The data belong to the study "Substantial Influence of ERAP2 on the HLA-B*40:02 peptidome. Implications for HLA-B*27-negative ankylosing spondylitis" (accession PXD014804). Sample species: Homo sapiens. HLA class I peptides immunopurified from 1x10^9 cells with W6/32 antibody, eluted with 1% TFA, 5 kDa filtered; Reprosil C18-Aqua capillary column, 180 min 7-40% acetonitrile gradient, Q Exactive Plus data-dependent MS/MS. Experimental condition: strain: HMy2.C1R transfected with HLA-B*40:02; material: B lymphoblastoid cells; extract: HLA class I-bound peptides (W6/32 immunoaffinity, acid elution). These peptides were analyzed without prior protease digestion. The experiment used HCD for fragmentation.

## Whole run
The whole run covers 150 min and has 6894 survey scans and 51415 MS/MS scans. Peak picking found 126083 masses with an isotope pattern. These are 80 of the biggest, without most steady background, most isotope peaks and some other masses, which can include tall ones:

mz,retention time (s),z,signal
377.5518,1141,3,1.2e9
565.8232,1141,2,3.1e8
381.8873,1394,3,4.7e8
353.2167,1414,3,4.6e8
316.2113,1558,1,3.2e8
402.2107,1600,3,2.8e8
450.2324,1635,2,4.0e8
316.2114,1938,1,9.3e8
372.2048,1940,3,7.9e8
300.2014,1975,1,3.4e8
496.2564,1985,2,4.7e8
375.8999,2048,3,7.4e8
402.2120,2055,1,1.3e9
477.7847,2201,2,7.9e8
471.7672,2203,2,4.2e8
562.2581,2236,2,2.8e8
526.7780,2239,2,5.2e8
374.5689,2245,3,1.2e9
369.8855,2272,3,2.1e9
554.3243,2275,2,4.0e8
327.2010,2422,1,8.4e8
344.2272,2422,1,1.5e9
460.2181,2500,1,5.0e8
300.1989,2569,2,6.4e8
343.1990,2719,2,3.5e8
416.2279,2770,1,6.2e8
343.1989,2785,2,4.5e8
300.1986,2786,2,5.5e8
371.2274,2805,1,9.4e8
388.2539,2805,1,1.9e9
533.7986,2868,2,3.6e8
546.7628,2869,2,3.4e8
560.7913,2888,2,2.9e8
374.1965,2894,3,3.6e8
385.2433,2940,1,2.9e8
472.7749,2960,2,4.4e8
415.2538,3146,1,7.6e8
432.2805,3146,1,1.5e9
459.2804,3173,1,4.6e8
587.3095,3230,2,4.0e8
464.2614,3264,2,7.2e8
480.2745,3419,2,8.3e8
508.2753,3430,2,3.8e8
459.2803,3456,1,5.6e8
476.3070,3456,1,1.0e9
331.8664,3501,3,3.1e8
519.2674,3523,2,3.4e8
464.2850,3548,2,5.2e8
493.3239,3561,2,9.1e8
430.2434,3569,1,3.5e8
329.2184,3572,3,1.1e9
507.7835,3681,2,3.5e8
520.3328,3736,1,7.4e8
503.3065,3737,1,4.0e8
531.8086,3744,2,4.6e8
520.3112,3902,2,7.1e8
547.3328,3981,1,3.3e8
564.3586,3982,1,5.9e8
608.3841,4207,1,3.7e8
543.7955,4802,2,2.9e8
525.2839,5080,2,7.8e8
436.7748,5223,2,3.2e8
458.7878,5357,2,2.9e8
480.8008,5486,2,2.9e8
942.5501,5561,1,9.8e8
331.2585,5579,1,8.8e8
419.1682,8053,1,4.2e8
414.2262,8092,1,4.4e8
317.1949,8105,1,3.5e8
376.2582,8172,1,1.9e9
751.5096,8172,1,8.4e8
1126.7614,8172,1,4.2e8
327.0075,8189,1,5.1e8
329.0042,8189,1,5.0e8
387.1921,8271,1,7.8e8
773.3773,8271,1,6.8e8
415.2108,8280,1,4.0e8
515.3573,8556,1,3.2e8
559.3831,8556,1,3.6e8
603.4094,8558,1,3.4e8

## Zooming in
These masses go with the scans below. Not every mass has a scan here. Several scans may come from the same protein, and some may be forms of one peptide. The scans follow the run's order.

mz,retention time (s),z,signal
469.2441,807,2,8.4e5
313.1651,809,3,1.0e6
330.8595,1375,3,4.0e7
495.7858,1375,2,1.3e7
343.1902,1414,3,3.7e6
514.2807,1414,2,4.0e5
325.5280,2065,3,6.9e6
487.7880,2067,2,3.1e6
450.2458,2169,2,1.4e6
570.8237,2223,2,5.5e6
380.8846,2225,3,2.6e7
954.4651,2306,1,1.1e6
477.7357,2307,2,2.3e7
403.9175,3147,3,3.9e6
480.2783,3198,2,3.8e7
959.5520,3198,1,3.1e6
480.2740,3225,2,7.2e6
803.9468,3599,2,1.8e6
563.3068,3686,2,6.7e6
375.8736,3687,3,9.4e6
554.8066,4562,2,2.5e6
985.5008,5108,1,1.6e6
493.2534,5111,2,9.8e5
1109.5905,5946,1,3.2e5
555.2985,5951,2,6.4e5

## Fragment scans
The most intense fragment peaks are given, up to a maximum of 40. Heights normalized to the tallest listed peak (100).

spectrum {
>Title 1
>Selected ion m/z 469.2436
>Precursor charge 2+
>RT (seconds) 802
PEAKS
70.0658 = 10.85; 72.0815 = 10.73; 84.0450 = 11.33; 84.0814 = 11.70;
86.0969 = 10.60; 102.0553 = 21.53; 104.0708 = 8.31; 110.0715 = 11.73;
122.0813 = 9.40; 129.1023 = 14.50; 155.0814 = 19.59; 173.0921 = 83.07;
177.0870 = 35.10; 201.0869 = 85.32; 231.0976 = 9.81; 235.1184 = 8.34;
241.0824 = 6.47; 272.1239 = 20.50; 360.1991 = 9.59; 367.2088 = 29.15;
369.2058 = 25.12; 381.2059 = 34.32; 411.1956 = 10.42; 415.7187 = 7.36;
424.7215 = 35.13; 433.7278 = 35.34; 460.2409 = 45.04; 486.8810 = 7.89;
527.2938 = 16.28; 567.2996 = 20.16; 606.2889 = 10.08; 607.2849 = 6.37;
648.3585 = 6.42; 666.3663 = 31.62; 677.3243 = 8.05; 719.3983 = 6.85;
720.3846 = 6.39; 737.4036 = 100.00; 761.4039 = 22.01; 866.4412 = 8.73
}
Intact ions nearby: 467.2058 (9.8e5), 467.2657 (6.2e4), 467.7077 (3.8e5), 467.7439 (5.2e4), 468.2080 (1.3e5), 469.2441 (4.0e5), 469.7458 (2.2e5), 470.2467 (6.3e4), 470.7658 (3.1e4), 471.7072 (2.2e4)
Peptide call: AEAVRPHSA
Confidence in the match: good, 90%
Marked peaks: 70.0658 = imm(P) | 72.0815 = imm(V) | 84.0450 = imm(E-H2O) | 102.0553 = imm(E) | 110.0715 = imm(H) | 173.0921 = a(2)+ | 177.0870 = y(2)+ | 201.0869 = b(2)+ | 235.1184 = internal PH | 272.1239 = b(3)+ | 360.1991 = y(7)-H2O++ | 369.2058 = y(7)++ | 381.2059 = b(7)++ | 411.1956 = y(4)+ | 415.7187 = b(8)-H2O++ | 424.7215 = b(8)++ | 433.7278 = y(8)++ | 460.2409 = p-H2O++ | 527.2938 = b(5)+ | 567.2996 = y(5)+ | 648.3585 = y(6)-H2O+ | 666.3663 = y(6)+ | 719.3983 = y(7)-H2O+ | 720.3846 = y(7)-NH3+ | 737.4036 = y(7)+ | 761.4039 = b(7)+ | 866.4412 = y(8)+

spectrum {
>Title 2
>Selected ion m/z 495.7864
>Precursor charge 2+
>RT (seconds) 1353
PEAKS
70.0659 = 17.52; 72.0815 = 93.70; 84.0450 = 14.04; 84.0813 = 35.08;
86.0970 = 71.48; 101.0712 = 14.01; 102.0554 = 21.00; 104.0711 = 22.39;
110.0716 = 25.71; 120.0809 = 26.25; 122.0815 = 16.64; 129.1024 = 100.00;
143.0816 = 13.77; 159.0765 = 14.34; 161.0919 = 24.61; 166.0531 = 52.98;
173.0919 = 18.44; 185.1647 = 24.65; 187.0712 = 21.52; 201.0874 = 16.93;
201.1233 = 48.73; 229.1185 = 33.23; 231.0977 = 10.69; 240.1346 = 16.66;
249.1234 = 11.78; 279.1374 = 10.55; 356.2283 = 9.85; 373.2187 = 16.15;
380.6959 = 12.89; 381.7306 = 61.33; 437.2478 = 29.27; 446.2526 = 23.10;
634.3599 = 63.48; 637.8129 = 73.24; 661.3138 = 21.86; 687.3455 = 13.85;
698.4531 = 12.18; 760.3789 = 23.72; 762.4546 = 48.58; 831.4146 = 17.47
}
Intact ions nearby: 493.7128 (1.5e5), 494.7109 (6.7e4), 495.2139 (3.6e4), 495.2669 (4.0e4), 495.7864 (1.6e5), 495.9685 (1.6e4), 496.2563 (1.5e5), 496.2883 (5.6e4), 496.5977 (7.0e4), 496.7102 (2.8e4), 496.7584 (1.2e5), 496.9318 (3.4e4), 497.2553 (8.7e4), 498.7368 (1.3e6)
Peptide call: VEKGGKIIM(ox)
Confidence in the match: firm, 99%
Marked peaks: 72.0815 = imm(V) | 84.0450 = imm(E-H2O) | 84.0813 = imm(K-NH3) | 86.0970 = imm(L/I) | 102.0554 = imm(E) | 166.0531 = y(1)+ | 201.1233 = a(2)+ | 229.1185 = b(2)+ | 279.1374 = y(2)+ | 356.2283 = internal GGKI | 373.2187 = y(7)-NH3++ | 381.7306 = y(7)++ | 437.2478 = y(8)-H2O++ | 446.2526 = y(8)++ | 634.3599 = y(6)+ | 698.4531 = y(7)-CH4SO+ | 762.4546 = y(7)+

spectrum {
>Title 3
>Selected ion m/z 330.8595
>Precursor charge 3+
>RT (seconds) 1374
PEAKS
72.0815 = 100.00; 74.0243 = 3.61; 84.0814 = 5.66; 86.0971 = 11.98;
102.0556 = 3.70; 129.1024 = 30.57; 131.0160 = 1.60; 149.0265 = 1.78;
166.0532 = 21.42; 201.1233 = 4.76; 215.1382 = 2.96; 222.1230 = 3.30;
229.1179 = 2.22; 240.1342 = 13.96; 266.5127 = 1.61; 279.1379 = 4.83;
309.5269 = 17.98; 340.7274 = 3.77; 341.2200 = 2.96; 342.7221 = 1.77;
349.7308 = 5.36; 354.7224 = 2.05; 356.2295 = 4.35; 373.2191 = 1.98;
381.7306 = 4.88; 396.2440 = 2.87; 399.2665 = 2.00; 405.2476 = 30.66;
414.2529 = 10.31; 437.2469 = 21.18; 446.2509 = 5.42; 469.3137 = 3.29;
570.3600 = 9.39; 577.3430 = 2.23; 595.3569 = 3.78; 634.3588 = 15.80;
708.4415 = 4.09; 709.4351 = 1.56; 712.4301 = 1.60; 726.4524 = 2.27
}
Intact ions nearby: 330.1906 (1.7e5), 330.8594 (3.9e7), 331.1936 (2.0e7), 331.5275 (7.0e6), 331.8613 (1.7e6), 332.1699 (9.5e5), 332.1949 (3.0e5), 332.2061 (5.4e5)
The same neutral mass as scan 2, in a different charge state and at about the same time. Shared peaks include that scan's b(2)+, y(1)+, y(2)+, y(6)+, y(7)++ and y(8)++.
Peptide call: VEKGGKIIM(ox)
Confidence in the match: firm, 99%
Marked peaks: 72.0815 = imm(V) | 84.0814 = imm(K-NH3) | 86.0971 = imm(L/I) | 102.0556 = imm(E) | 166.0532 = y(1)+ | 201.1233 = a(2)+ | 215.1382 = y(2)-CH4SO+ | 229.1179 = b(2)+ | 279.1379 = y(2)+ | 309.5269 = p-CH4SO+++ | 349.7308 = y(7)-CH4SO++ | 356.2295 = internal GGKI | 373.2191 = y(7)-NH3++ | 381.7306 = y(7)++ | 414.2529 = y(8)-CH4SO++ | 437.2469 = y(8)-H2O++ | 446.2509 = y(8)++ | 570.3600 = y(6)-CH4SO+ | 577.3430 = y(5)+ | 634.3588 = y(6)+ | 712.4301 = b(7)+

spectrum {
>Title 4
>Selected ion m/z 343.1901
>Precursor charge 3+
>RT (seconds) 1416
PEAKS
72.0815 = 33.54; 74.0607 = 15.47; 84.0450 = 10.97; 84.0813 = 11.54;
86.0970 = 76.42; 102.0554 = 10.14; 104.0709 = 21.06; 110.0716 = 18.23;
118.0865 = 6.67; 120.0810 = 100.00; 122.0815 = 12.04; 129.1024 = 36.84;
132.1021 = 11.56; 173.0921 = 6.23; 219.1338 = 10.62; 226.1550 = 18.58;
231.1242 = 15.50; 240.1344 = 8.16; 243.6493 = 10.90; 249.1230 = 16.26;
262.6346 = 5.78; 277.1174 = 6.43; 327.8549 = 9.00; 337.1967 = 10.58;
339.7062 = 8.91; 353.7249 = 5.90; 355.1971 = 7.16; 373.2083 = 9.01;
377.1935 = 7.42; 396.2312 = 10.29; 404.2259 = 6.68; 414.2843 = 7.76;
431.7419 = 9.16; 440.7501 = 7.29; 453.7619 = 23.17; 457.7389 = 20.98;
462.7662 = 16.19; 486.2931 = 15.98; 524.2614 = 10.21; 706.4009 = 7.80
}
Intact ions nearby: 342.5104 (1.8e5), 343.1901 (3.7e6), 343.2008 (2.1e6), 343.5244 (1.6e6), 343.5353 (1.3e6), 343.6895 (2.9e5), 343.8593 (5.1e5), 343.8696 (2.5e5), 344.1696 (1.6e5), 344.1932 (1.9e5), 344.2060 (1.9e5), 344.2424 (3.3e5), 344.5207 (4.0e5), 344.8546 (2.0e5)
Peptide call: FEKHPKEL
Confidence in the match: firm, 98%
Marked peaks: 84.0450 = imm(E-H2O) | 84.0813 = imm(K-NH3) | 86.0970 = imm(L/I) | 102.0554 = imm(E) | 110.0716 = imm(H) | 120.0810 = imm(F) | 132.1021 = y(1)+ | 226.1550 = internal PK | 243.6493 = y(4)++ | 249.1230 = a(2)+ | 262.6346 = b(4)-H2O++ | 277.1174 = b(2)+ | 355.1971 = internal PKE | 431.7419 = y(7)-H2O++ | 440.7501 = y(7)++ | 486.2931 = y(4)+ | 524.2614 = b(4)-H2O+

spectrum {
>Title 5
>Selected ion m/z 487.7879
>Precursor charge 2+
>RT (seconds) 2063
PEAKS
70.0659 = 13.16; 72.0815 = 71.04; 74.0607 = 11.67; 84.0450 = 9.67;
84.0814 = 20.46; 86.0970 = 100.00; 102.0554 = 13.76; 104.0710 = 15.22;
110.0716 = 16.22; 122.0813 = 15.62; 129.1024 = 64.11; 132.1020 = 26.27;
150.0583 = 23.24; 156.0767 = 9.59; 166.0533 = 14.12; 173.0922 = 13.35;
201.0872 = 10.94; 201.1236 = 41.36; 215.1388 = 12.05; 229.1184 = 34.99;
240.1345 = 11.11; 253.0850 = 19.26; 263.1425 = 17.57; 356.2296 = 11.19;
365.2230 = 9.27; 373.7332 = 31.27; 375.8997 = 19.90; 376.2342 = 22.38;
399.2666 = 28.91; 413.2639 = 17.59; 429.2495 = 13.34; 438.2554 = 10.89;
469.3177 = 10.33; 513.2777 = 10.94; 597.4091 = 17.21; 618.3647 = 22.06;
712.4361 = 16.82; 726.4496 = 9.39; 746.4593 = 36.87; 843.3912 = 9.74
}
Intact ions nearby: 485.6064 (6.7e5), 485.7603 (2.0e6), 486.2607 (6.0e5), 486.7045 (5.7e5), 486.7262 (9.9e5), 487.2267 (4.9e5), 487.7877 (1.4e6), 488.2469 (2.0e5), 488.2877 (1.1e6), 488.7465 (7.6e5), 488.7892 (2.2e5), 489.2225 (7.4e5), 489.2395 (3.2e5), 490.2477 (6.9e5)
Compared with scan 3, this peptide measures about 16.00 Da lighter. Shared peaks include that scan's b(2)+ and b(7)+. Shifted by that mass, divided by the ion's charge: scan 3's y(1)+ to 150.0583, y(2)+ to 263.1425, y(6)+ to 618.3647, y(7)++ to 373.7332, y(8)++ to 438.2554.
Peptide call: VEKGGKIIM
Confidence in the match: firm, 99%
Marked peaks: 72.0815 = imm(V) | 84.0450 = imm(E-H2O) | 84.0814 = imm(K-NH3) | 86.0970 = imm(L/I) | 102.0554 = imm(E) | 150.0583 = y(1)+ | 201.1236 = a(2)+ | 229.1184 = b(2)+ | 263.1425 = y(2)+ | 356.2296 = internal GGKI | 365.2230 = y(7)-NH3++ | 373.7332 = y(7)++ | 413.2639 = b(8)++ | 429.2495 = y(8)-H2O++ | 438.2554 = y(8)++ | 618.3647 = y(6)+ | 712.4361 = b(7)+ | 746.4593 = y(7)+

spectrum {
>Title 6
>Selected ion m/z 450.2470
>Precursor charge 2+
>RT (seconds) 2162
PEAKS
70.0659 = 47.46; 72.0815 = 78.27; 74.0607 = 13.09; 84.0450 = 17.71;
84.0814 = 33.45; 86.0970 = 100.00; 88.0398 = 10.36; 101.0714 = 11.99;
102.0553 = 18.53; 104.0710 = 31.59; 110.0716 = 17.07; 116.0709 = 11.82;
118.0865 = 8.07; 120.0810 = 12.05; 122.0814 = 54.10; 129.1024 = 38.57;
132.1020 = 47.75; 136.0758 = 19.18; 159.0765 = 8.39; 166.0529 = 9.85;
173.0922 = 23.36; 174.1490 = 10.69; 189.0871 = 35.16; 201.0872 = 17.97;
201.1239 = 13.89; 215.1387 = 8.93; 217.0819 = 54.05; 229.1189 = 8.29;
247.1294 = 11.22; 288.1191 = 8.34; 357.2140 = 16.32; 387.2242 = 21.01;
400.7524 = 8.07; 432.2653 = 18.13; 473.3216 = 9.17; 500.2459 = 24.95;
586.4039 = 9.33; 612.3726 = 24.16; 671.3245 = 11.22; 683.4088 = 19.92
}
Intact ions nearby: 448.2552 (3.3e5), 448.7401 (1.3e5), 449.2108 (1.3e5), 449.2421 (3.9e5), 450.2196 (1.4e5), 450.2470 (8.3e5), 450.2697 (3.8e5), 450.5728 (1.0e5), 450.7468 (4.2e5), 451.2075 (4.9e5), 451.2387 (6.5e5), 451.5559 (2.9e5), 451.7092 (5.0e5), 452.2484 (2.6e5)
Peptide call: SEAPKPASL
Confidence in the match: firm, 98%
Marked peaks: 70.0659 = imm(P) | 84.0450 = imm(E-H2O) | 84.0814 = imm(K-NH3) | 86.0970 = imm(L/I) | 102.0553 = imm(E) | 132.1020 = y(1)+ | 189.0871 = a(2)+ | 201.1239 = y(2)-H2O+ | 217.0819 = b(2)+ | 288.1191 = b(3)+ | 387.2242 = y(4)+ | 612.3726 = y(6)+ | 683.4088 = y(7)+

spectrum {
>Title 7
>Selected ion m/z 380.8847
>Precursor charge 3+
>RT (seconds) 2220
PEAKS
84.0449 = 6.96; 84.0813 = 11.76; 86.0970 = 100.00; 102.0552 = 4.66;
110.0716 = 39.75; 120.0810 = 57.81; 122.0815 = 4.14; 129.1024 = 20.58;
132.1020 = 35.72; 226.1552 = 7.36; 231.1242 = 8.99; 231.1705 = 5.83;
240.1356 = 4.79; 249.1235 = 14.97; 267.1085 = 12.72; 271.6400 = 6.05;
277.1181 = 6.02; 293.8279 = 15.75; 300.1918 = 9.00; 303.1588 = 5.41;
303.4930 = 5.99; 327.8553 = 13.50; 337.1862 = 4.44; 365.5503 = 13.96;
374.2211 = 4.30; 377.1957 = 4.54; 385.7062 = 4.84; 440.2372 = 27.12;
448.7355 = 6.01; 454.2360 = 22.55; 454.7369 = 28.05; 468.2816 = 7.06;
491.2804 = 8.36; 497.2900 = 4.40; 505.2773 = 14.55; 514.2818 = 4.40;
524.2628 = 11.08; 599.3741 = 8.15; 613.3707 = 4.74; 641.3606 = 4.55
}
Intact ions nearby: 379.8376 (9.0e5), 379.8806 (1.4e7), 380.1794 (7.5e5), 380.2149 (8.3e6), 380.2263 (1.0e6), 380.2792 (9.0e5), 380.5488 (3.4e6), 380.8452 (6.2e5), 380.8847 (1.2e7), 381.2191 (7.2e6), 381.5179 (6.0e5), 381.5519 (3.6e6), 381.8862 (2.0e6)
Compared with scan 4, the neutral mass is about 113.08 Da heavier. Shared peaks include that scan's b(2)+ and y(1)+. Shifted by that mass, divided by the ion's charge: scan 4's y(4)+ to 599.3741 (y(5)+ here), y(4)++ to 300.1918 (y(5)++ here), y(7)++ to 497.2900 (y(8)++ here).
Peptide call: FEKHPKELI
Confidence in the match: firm, 99%
Marked peaks: 84.0449 = imm(E-H2O) | 84.0813 = imm(K-NH3) | 86.0970 = imm(L/I) | 102.0552 = imm(E) | 110.0716 = imm(H) | 120.0810 = imm(F) | 132.1020 = y(1)+ | 226.1552 = internal PK | 249.1235 = a(2)+ | 271.6400 = b(4)++ | 277.1181 = b(2)+ | 300.1918 = y(5)++ | 448.7355 = b(7)++ | 468.2816 = internal PKEL | 497.2900 = y(8)++ | 505.2773 = b(8)++ | 524.2628 = b(4)-H2O+ | 599.3741 = y(5)+

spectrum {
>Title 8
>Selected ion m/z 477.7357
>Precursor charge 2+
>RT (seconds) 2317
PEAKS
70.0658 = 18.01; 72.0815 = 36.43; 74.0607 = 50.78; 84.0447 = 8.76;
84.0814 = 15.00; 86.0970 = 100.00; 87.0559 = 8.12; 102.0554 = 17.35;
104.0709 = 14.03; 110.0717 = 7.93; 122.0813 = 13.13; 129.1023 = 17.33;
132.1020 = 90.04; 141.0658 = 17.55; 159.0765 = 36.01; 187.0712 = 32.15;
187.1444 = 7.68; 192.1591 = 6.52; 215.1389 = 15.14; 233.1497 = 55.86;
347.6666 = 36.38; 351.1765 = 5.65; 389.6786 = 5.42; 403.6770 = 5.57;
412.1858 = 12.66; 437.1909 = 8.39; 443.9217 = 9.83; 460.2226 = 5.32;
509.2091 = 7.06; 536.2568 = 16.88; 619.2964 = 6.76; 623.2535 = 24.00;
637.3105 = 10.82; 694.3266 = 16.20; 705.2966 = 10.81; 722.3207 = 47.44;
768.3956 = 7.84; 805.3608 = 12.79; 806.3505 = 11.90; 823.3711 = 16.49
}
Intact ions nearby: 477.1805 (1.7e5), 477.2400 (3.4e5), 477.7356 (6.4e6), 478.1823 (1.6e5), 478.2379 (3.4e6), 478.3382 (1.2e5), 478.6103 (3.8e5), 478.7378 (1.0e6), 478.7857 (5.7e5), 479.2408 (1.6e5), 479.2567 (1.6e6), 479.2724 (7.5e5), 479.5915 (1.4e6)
Peptide call: GENAHNVTL
Confidence in the match: firm, 99%
Marked peaks: 72.0815 = imm(V) | 74.0607 = imm(T) | 84.0447 = imm(E-H2O) | 86.0970 = imm(L/I) | 87.0559 = imm(N) | 102.0554 = imm(E) | 110.0717 = imm(H) | 132.1020 = y(1)+ | 159.0765 = a(2)+ | 187.0712 = b(2)+ | 215.1389 = y(2)-H2O+ | 233.1497 = y(2)+ | 351.1765 = internal HNV | 403.6770 = b(8)-NH3++ | 412.1858 = b(8)++ | 437.1909 = internal NAHN | 509.2091 = b(5)+ | 623.2535 = b(6)+ | 694.3266 = a(7)+ | 705.2966 = b(7)-NH3+ | 722.3207 = b(7)+ | 768.3956 = y(7)+ | 805.3608 = b(8)-H2O+ | 806.3505 = b(8)-NH3+ | 823.3711 = b(8)+

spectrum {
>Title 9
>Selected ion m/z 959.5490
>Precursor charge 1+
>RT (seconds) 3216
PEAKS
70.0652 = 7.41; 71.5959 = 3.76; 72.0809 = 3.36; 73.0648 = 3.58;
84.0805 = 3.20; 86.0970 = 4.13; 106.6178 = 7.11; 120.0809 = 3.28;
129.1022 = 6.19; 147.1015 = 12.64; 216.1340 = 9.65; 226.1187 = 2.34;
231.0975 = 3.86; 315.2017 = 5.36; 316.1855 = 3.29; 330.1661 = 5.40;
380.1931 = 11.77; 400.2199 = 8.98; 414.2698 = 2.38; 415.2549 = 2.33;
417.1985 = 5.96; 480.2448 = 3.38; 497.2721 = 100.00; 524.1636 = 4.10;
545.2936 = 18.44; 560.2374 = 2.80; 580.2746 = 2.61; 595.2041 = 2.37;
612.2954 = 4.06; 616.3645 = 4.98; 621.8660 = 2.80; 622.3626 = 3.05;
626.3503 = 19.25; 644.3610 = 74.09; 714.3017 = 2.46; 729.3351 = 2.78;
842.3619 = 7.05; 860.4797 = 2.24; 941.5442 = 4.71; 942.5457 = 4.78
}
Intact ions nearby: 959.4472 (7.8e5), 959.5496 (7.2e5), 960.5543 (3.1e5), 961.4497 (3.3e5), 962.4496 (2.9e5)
Peptide call: TEVSKVPSL
Confidence in the match: good, 90%
Marked peaks: 70.0652 = imm(P) | 72.0809 = imm(V) | 84.0805 = imm(K-NH3) | 86.0970 = imm(L/I) | 231.0975 = b(2)+ | 315.2017 = internal VSK | 316.1855 = y(3)+ | 330.1661 = b(3)+ | 414.2698 = internal VSKV | 415.2549 = y(4)+ | 417.1985 = b(4)+ | 545.2936 = b(5)+ | 616.3645 = a(6)+ | 626.3503 = b(6)-H2O+ | 644.3610 = b(6)+

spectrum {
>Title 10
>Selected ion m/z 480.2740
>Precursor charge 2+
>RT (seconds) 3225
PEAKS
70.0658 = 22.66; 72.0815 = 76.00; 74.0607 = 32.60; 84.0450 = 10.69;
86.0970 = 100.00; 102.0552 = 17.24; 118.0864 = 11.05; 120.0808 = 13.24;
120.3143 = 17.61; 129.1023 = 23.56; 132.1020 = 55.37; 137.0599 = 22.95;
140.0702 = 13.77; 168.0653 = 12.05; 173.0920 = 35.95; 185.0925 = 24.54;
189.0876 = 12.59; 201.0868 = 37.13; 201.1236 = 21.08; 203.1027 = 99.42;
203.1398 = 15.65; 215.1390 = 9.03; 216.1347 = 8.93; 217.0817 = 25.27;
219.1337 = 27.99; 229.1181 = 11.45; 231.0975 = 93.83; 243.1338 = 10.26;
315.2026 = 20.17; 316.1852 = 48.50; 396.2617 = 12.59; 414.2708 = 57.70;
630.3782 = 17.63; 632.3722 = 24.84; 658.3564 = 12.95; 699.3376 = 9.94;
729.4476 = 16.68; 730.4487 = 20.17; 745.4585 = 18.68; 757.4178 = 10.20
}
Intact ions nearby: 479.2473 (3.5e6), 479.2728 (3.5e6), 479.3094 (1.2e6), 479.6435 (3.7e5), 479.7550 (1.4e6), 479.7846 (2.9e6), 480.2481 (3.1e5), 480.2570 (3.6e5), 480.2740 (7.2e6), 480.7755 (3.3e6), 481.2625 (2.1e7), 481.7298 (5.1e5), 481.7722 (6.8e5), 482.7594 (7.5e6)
Peptide call: TEVSKVPSL
Confidence in the match: fair, 65%
Not ruled out: TEVGEKIAL, speculative, 30%
More than one peptide fits the precursor and some of the fragments.
Marked peaks for the leading candidate: 70.0658 = imm(P) | 72.0815 = imm(V) | 74.0607 = a(1)+ | 84.0450 = imm(E-H2O) | 86.0970 = imm(L/I) | 102.0552 = imm(E) | 132.1020 = y(1)+ | 185.0925 = internal PS | 201.1236 = y(2)-H2O+ | 203.1027 = a(2)+ | 216.1347 = internal SK | 219.1337 = y(2)+ | 229.1181 = internal EV | 231.0975 = b(2)+ | 315.2026 = internal VSK | 316.1852 = y(3)+ | 414.2708 = internal VSKV | 630.3782 = y(6)+ | 729.4476 = y(7)+

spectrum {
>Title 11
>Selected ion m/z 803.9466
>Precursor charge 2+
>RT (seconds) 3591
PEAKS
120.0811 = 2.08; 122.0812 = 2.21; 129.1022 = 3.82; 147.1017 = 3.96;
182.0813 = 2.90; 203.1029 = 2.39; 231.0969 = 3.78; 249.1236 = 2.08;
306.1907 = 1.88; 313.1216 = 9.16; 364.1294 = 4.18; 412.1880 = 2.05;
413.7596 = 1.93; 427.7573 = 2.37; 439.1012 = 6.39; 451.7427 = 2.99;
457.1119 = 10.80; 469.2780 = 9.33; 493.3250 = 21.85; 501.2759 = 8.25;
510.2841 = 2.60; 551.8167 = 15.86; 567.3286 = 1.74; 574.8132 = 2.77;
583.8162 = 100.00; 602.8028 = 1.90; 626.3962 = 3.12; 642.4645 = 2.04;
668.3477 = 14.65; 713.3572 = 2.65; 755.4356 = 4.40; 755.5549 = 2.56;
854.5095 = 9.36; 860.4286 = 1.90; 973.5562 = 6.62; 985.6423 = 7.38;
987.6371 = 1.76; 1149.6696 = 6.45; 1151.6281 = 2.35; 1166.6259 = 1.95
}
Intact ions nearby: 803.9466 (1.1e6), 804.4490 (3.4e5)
Peptide call: no confident match

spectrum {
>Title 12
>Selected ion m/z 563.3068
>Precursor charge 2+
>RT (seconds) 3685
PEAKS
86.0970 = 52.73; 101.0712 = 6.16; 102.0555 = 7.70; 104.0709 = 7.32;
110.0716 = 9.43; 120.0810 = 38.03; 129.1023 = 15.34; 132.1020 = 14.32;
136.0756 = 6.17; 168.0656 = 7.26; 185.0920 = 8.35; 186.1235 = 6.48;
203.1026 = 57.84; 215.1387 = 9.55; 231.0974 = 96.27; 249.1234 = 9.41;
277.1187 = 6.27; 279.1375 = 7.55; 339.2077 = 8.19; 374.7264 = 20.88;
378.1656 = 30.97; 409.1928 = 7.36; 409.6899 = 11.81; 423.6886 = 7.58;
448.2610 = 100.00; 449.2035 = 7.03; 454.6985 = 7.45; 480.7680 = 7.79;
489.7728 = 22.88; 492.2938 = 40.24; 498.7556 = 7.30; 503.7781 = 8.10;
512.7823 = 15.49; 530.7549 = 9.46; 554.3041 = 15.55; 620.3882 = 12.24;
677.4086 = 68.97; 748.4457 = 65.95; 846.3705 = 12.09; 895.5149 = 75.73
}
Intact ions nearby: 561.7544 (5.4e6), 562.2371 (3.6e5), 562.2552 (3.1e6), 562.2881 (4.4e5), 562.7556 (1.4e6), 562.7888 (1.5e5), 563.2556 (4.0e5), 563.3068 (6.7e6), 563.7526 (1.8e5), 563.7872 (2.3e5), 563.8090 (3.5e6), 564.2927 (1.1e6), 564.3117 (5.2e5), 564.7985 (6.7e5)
Peptide call: TEFAGKGLRF
Confidence in the match: firm, 99%
Marked peaks: 86.0970 = imm(L/I) | 102.0555 = imm(E) | 120.0810 = imm(F) | 186.1235 = internal GK | 203.1026 = a(2)+ | 231.0974 = b(2)+ | 249.1234 = internal EF-CO | 277.1187 = internal EF | 339.2077 = y(6)++ | 374.7264 = y(7)++ | 378.1656 = b(3)+ | 448.2610 = y(8)++ | 449.2035 = b(4)+ | 480.7680 = b(9)++ | 492.2938 = y(4)+ | 503.7781 = y(9)-H2O++ | 512.7823 = y(9)++ | 554.3041 = p-H2O++ | 620.3882 = y(5)+ | 677.4086 = y(6)+ | 748.4457 = y(7)+ | 895.5149 = y(8)+

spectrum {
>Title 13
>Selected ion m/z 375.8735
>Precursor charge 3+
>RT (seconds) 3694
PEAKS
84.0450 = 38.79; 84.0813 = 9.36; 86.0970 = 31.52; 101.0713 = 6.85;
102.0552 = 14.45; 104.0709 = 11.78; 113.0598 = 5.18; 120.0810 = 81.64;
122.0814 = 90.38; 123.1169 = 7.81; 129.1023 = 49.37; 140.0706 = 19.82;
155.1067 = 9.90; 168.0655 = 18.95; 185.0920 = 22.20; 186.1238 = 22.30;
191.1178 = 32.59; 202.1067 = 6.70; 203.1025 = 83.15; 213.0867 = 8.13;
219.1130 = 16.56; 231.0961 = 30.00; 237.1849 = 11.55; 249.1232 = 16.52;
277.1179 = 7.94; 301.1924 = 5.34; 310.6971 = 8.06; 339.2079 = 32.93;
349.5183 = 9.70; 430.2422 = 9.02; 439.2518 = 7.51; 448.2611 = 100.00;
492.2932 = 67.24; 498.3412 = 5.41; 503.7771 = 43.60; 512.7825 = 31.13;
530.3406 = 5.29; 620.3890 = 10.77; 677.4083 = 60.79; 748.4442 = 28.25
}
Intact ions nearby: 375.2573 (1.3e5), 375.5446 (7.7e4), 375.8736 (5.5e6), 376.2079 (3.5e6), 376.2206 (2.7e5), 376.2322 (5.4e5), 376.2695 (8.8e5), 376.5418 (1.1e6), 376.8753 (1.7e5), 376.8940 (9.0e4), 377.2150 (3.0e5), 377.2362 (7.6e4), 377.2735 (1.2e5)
Same neutral mass as scan 12, in a different charge state and at about the same time. Shared peaks include that scan's b(2)+, y(4)+, y(5)+, y(6)+, y(6)++, y(7)+, y(8)++ and y(9)++.
Peptide call: TEFAGKGLRF
Confidence in the match: firm, 99%
Marked peaks: 84.0450 = imm(E-H2O) | 84.0813 = imm(K-NH3) | 86.0970 = imm(L/I) | 102.0552 = imm(E) | 120.0810 = imm(F) | 186.1238 = internal GK | 191.1178 = internal FA-CO | 203.1025 = a(2)+ | 213.0867 = b(2)-H2O+ | 219.1130 = internal FA | 231.0961 = b(2)+ | 249.1232 = internal EF-CO | 277.1179 = internal EF | 310.6971 = y(5)++ | 339.2079 = y(6)++ | 448.2611 = y(8)++ | 492.2932 = y(4)+ | 503.7771 = y(9)-H2O++ | 512.7825 = y(9)++ | 620.3890 = y(5)+ | 677.4083 = y(6)+ | 748.4442 = y(7)+

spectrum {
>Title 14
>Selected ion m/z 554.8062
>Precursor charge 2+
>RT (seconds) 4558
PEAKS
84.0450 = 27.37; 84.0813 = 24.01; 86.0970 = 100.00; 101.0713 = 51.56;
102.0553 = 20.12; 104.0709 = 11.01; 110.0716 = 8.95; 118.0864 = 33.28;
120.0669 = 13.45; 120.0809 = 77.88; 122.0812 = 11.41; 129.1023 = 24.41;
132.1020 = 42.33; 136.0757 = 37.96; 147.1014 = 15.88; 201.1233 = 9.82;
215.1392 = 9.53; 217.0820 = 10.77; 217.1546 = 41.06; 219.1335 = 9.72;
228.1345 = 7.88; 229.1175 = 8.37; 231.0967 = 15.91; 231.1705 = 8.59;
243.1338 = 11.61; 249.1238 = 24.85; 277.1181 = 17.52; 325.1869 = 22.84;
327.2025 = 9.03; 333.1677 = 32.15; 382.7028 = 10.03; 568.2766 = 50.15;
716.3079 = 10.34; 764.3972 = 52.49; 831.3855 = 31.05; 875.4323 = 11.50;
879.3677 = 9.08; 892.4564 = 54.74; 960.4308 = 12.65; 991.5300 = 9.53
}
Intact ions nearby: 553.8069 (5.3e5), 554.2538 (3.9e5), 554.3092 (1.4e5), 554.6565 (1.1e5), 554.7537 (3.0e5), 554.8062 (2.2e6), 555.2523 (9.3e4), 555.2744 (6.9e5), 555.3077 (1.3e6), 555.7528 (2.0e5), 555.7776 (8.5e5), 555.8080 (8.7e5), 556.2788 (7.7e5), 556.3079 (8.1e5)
Peptide call: KEYFPVQVV
Confidence in the match: firm, 99%
Marked peaks: 84.0450 = imm(E-H2O) | 84.0813 = imm(K-NH3) | 101.0713 = imm(Q) | 102.0553 = imm(E) | 118.0864 = y(1)+ | 120.0809 = imm(F) | 136.0757 = imm(Y) | 217.1546 = y(2)+ | 228.1345 = internal VQ | 325.1869 = internal PVQ | 327.2025 = y(3)-H2O+ | 333.1677 = b(5)++ | 382.7028 = b(6)++ | 568.2766 = b(4)+ | 764.3972 = b(6)+ | 875.4323 = b(7)-NH3+ | 892.4564 = b(7)+ | 991.5300 = b(8)+

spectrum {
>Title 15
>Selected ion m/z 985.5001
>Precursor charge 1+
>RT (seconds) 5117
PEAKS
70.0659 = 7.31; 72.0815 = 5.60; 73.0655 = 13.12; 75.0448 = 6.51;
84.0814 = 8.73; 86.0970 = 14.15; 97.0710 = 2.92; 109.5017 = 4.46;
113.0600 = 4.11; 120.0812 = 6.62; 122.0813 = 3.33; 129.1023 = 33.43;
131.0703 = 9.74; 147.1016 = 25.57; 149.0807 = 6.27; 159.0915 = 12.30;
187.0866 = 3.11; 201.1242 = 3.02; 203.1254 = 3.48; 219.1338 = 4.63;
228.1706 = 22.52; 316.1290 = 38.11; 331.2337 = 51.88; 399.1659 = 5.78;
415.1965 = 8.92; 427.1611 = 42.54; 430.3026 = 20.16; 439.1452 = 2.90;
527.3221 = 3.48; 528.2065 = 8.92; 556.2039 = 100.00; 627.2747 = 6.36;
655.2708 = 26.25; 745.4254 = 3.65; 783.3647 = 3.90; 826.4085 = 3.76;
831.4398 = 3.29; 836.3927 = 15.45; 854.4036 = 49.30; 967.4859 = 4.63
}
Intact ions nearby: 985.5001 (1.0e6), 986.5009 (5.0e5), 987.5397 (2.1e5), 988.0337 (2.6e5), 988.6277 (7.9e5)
Peptide call: (pyro)-QEWEVKAL
Confidence in the match: firm, 99%
Marked peaks: 72.0815 = imm(V) | 84.0814 = imm(K-NH3) | 86.0970 = imm(L/I) | 159.0915 = imm(W) | 228.1706 = internal VK | 316.1290 = internal EW | 331.2337 = y(3)+ | 399.1659 = a(3)+ | 415.1965 = internal WEV | 427.1611 = b(3)+ | 430.3026 = y(4)+ | 528.2065 = a(4)+ | 556.2039 = b(4)+ | 627.2747 = a(5)+ | 655.2708 = b(5)+ | 745.4254 = y(6)+ | 783.3647 = b(6)+ | 826.4085 = a(7)+ | 836.3927 = b(7)-H2O+ | 854.4036 = b(7)+ | 967.4859 = p-H2O+

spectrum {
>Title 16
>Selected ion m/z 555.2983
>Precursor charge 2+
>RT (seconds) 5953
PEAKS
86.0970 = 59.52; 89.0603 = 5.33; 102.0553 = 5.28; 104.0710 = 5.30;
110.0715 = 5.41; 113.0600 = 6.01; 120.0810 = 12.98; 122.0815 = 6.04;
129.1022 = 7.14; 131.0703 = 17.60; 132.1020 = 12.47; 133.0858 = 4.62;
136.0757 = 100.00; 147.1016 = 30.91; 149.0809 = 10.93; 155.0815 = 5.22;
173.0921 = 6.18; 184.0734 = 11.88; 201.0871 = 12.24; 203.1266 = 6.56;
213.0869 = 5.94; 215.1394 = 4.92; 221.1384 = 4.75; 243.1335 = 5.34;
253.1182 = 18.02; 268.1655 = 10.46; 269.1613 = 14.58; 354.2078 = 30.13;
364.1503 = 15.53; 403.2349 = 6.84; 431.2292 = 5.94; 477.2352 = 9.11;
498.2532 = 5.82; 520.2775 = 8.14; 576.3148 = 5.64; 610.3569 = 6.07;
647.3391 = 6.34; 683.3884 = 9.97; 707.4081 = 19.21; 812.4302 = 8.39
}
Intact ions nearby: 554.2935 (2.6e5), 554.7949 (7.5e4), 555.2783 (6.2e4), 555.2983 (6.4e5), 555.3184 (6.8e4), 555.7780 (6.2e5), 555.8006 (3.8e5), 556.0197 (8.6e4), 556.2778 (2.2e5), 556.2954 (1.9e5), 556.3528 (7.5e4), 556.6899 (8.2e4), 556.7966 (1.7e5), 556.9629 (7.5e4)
Peptide call: AEYLLGPLYA
Confidence in the match: firm, 99%
Marked peaks: 86.0970 = imm(L/I) | 102.0553 = imm(E) | 136.0757 = imm(Y) | 155.0815 = internal GP | 173.0921 = a(2)+ | 201.0871 = b(2)+ | 253.1182 = y(2)+ | 268.1655 = internal LGP | 364.1503 = b(3)+ | 431.2292 = internal GPLY | 477.2352 = b(4)+ | 520.2775 = y(5)+ | 647.3391 = b(6)+

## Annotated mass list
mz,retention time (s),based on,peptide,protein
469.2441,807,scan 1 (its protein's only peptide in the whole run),AEAVRPHSA,CNNM3 (rests on one peptide)
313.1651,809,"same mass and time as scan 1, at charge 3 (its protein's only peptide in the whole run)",AEAVRPHSA,CNNM3 (rests on one peptide)
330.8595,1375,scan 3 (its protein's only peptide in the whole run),VEKGGKIIM(ox),UFD1 (rests on one peptide)
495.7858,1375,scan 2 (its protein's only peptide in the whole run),VEKGGKIIM(ox),UFD1 (rests on one peptide)
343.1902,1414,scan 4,FEKHPKEL,MRPL51
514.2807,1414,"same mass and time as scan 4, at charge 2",FEKHPKEL,MRPL51
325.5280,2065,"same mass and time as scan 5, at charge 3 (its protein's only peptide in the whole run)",VEKGGKIIM,UFD1 (rests on one peptide)
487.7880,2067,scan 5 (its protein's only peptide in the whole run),VEKGGKIIM,UFD1 (rests on one peptide)
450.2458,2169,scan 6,SEAPKPASL,ZNF692
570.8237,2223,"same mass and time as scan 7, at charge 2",FEKHPKELI,MRPL51
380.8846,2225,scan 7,FEKHPKELI,MRPL51
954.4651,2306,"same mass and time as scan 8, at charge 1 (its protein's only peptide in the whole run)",GENAHNVTL,ZNF367 (rests on one peptide)
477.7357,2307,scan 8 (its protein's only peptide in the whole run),GENAHNVTL,ZNF367 (rests on one peptide)
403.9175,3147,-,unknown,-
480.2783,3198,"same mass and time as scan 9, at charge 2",TEVSKVPSL,EXT2
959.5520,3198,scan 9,TEVSKVPSL,EXT2
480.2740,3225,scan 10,TEVSKVPSL (uncertain),"EXT2, if the peptide is right"
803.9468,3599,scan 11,unknown,-
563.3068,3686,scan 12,TEFAGKGLRF,PMM1
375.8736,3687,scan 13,TEFAGKGLRF,PMM1
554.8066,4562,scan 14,KEYFPVQVV,THOP1
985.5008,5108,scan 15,(pyro)-QEWEVKAL,WDR46
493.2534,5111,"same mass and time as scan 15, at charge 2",(pyro)-QEWEVKAL,WDR46
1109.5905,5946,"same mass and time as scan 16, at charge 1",AEYLLGPLYA,ATR
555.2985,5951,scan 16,AEYLLGPLYA,ATR

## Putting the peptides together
- Scans 4 and 7: 2 peptides of Large ribosomal subunit protein mL51 (MRPL51, Q4U2R6). These scans cover residues 66-74 of its 128 residues.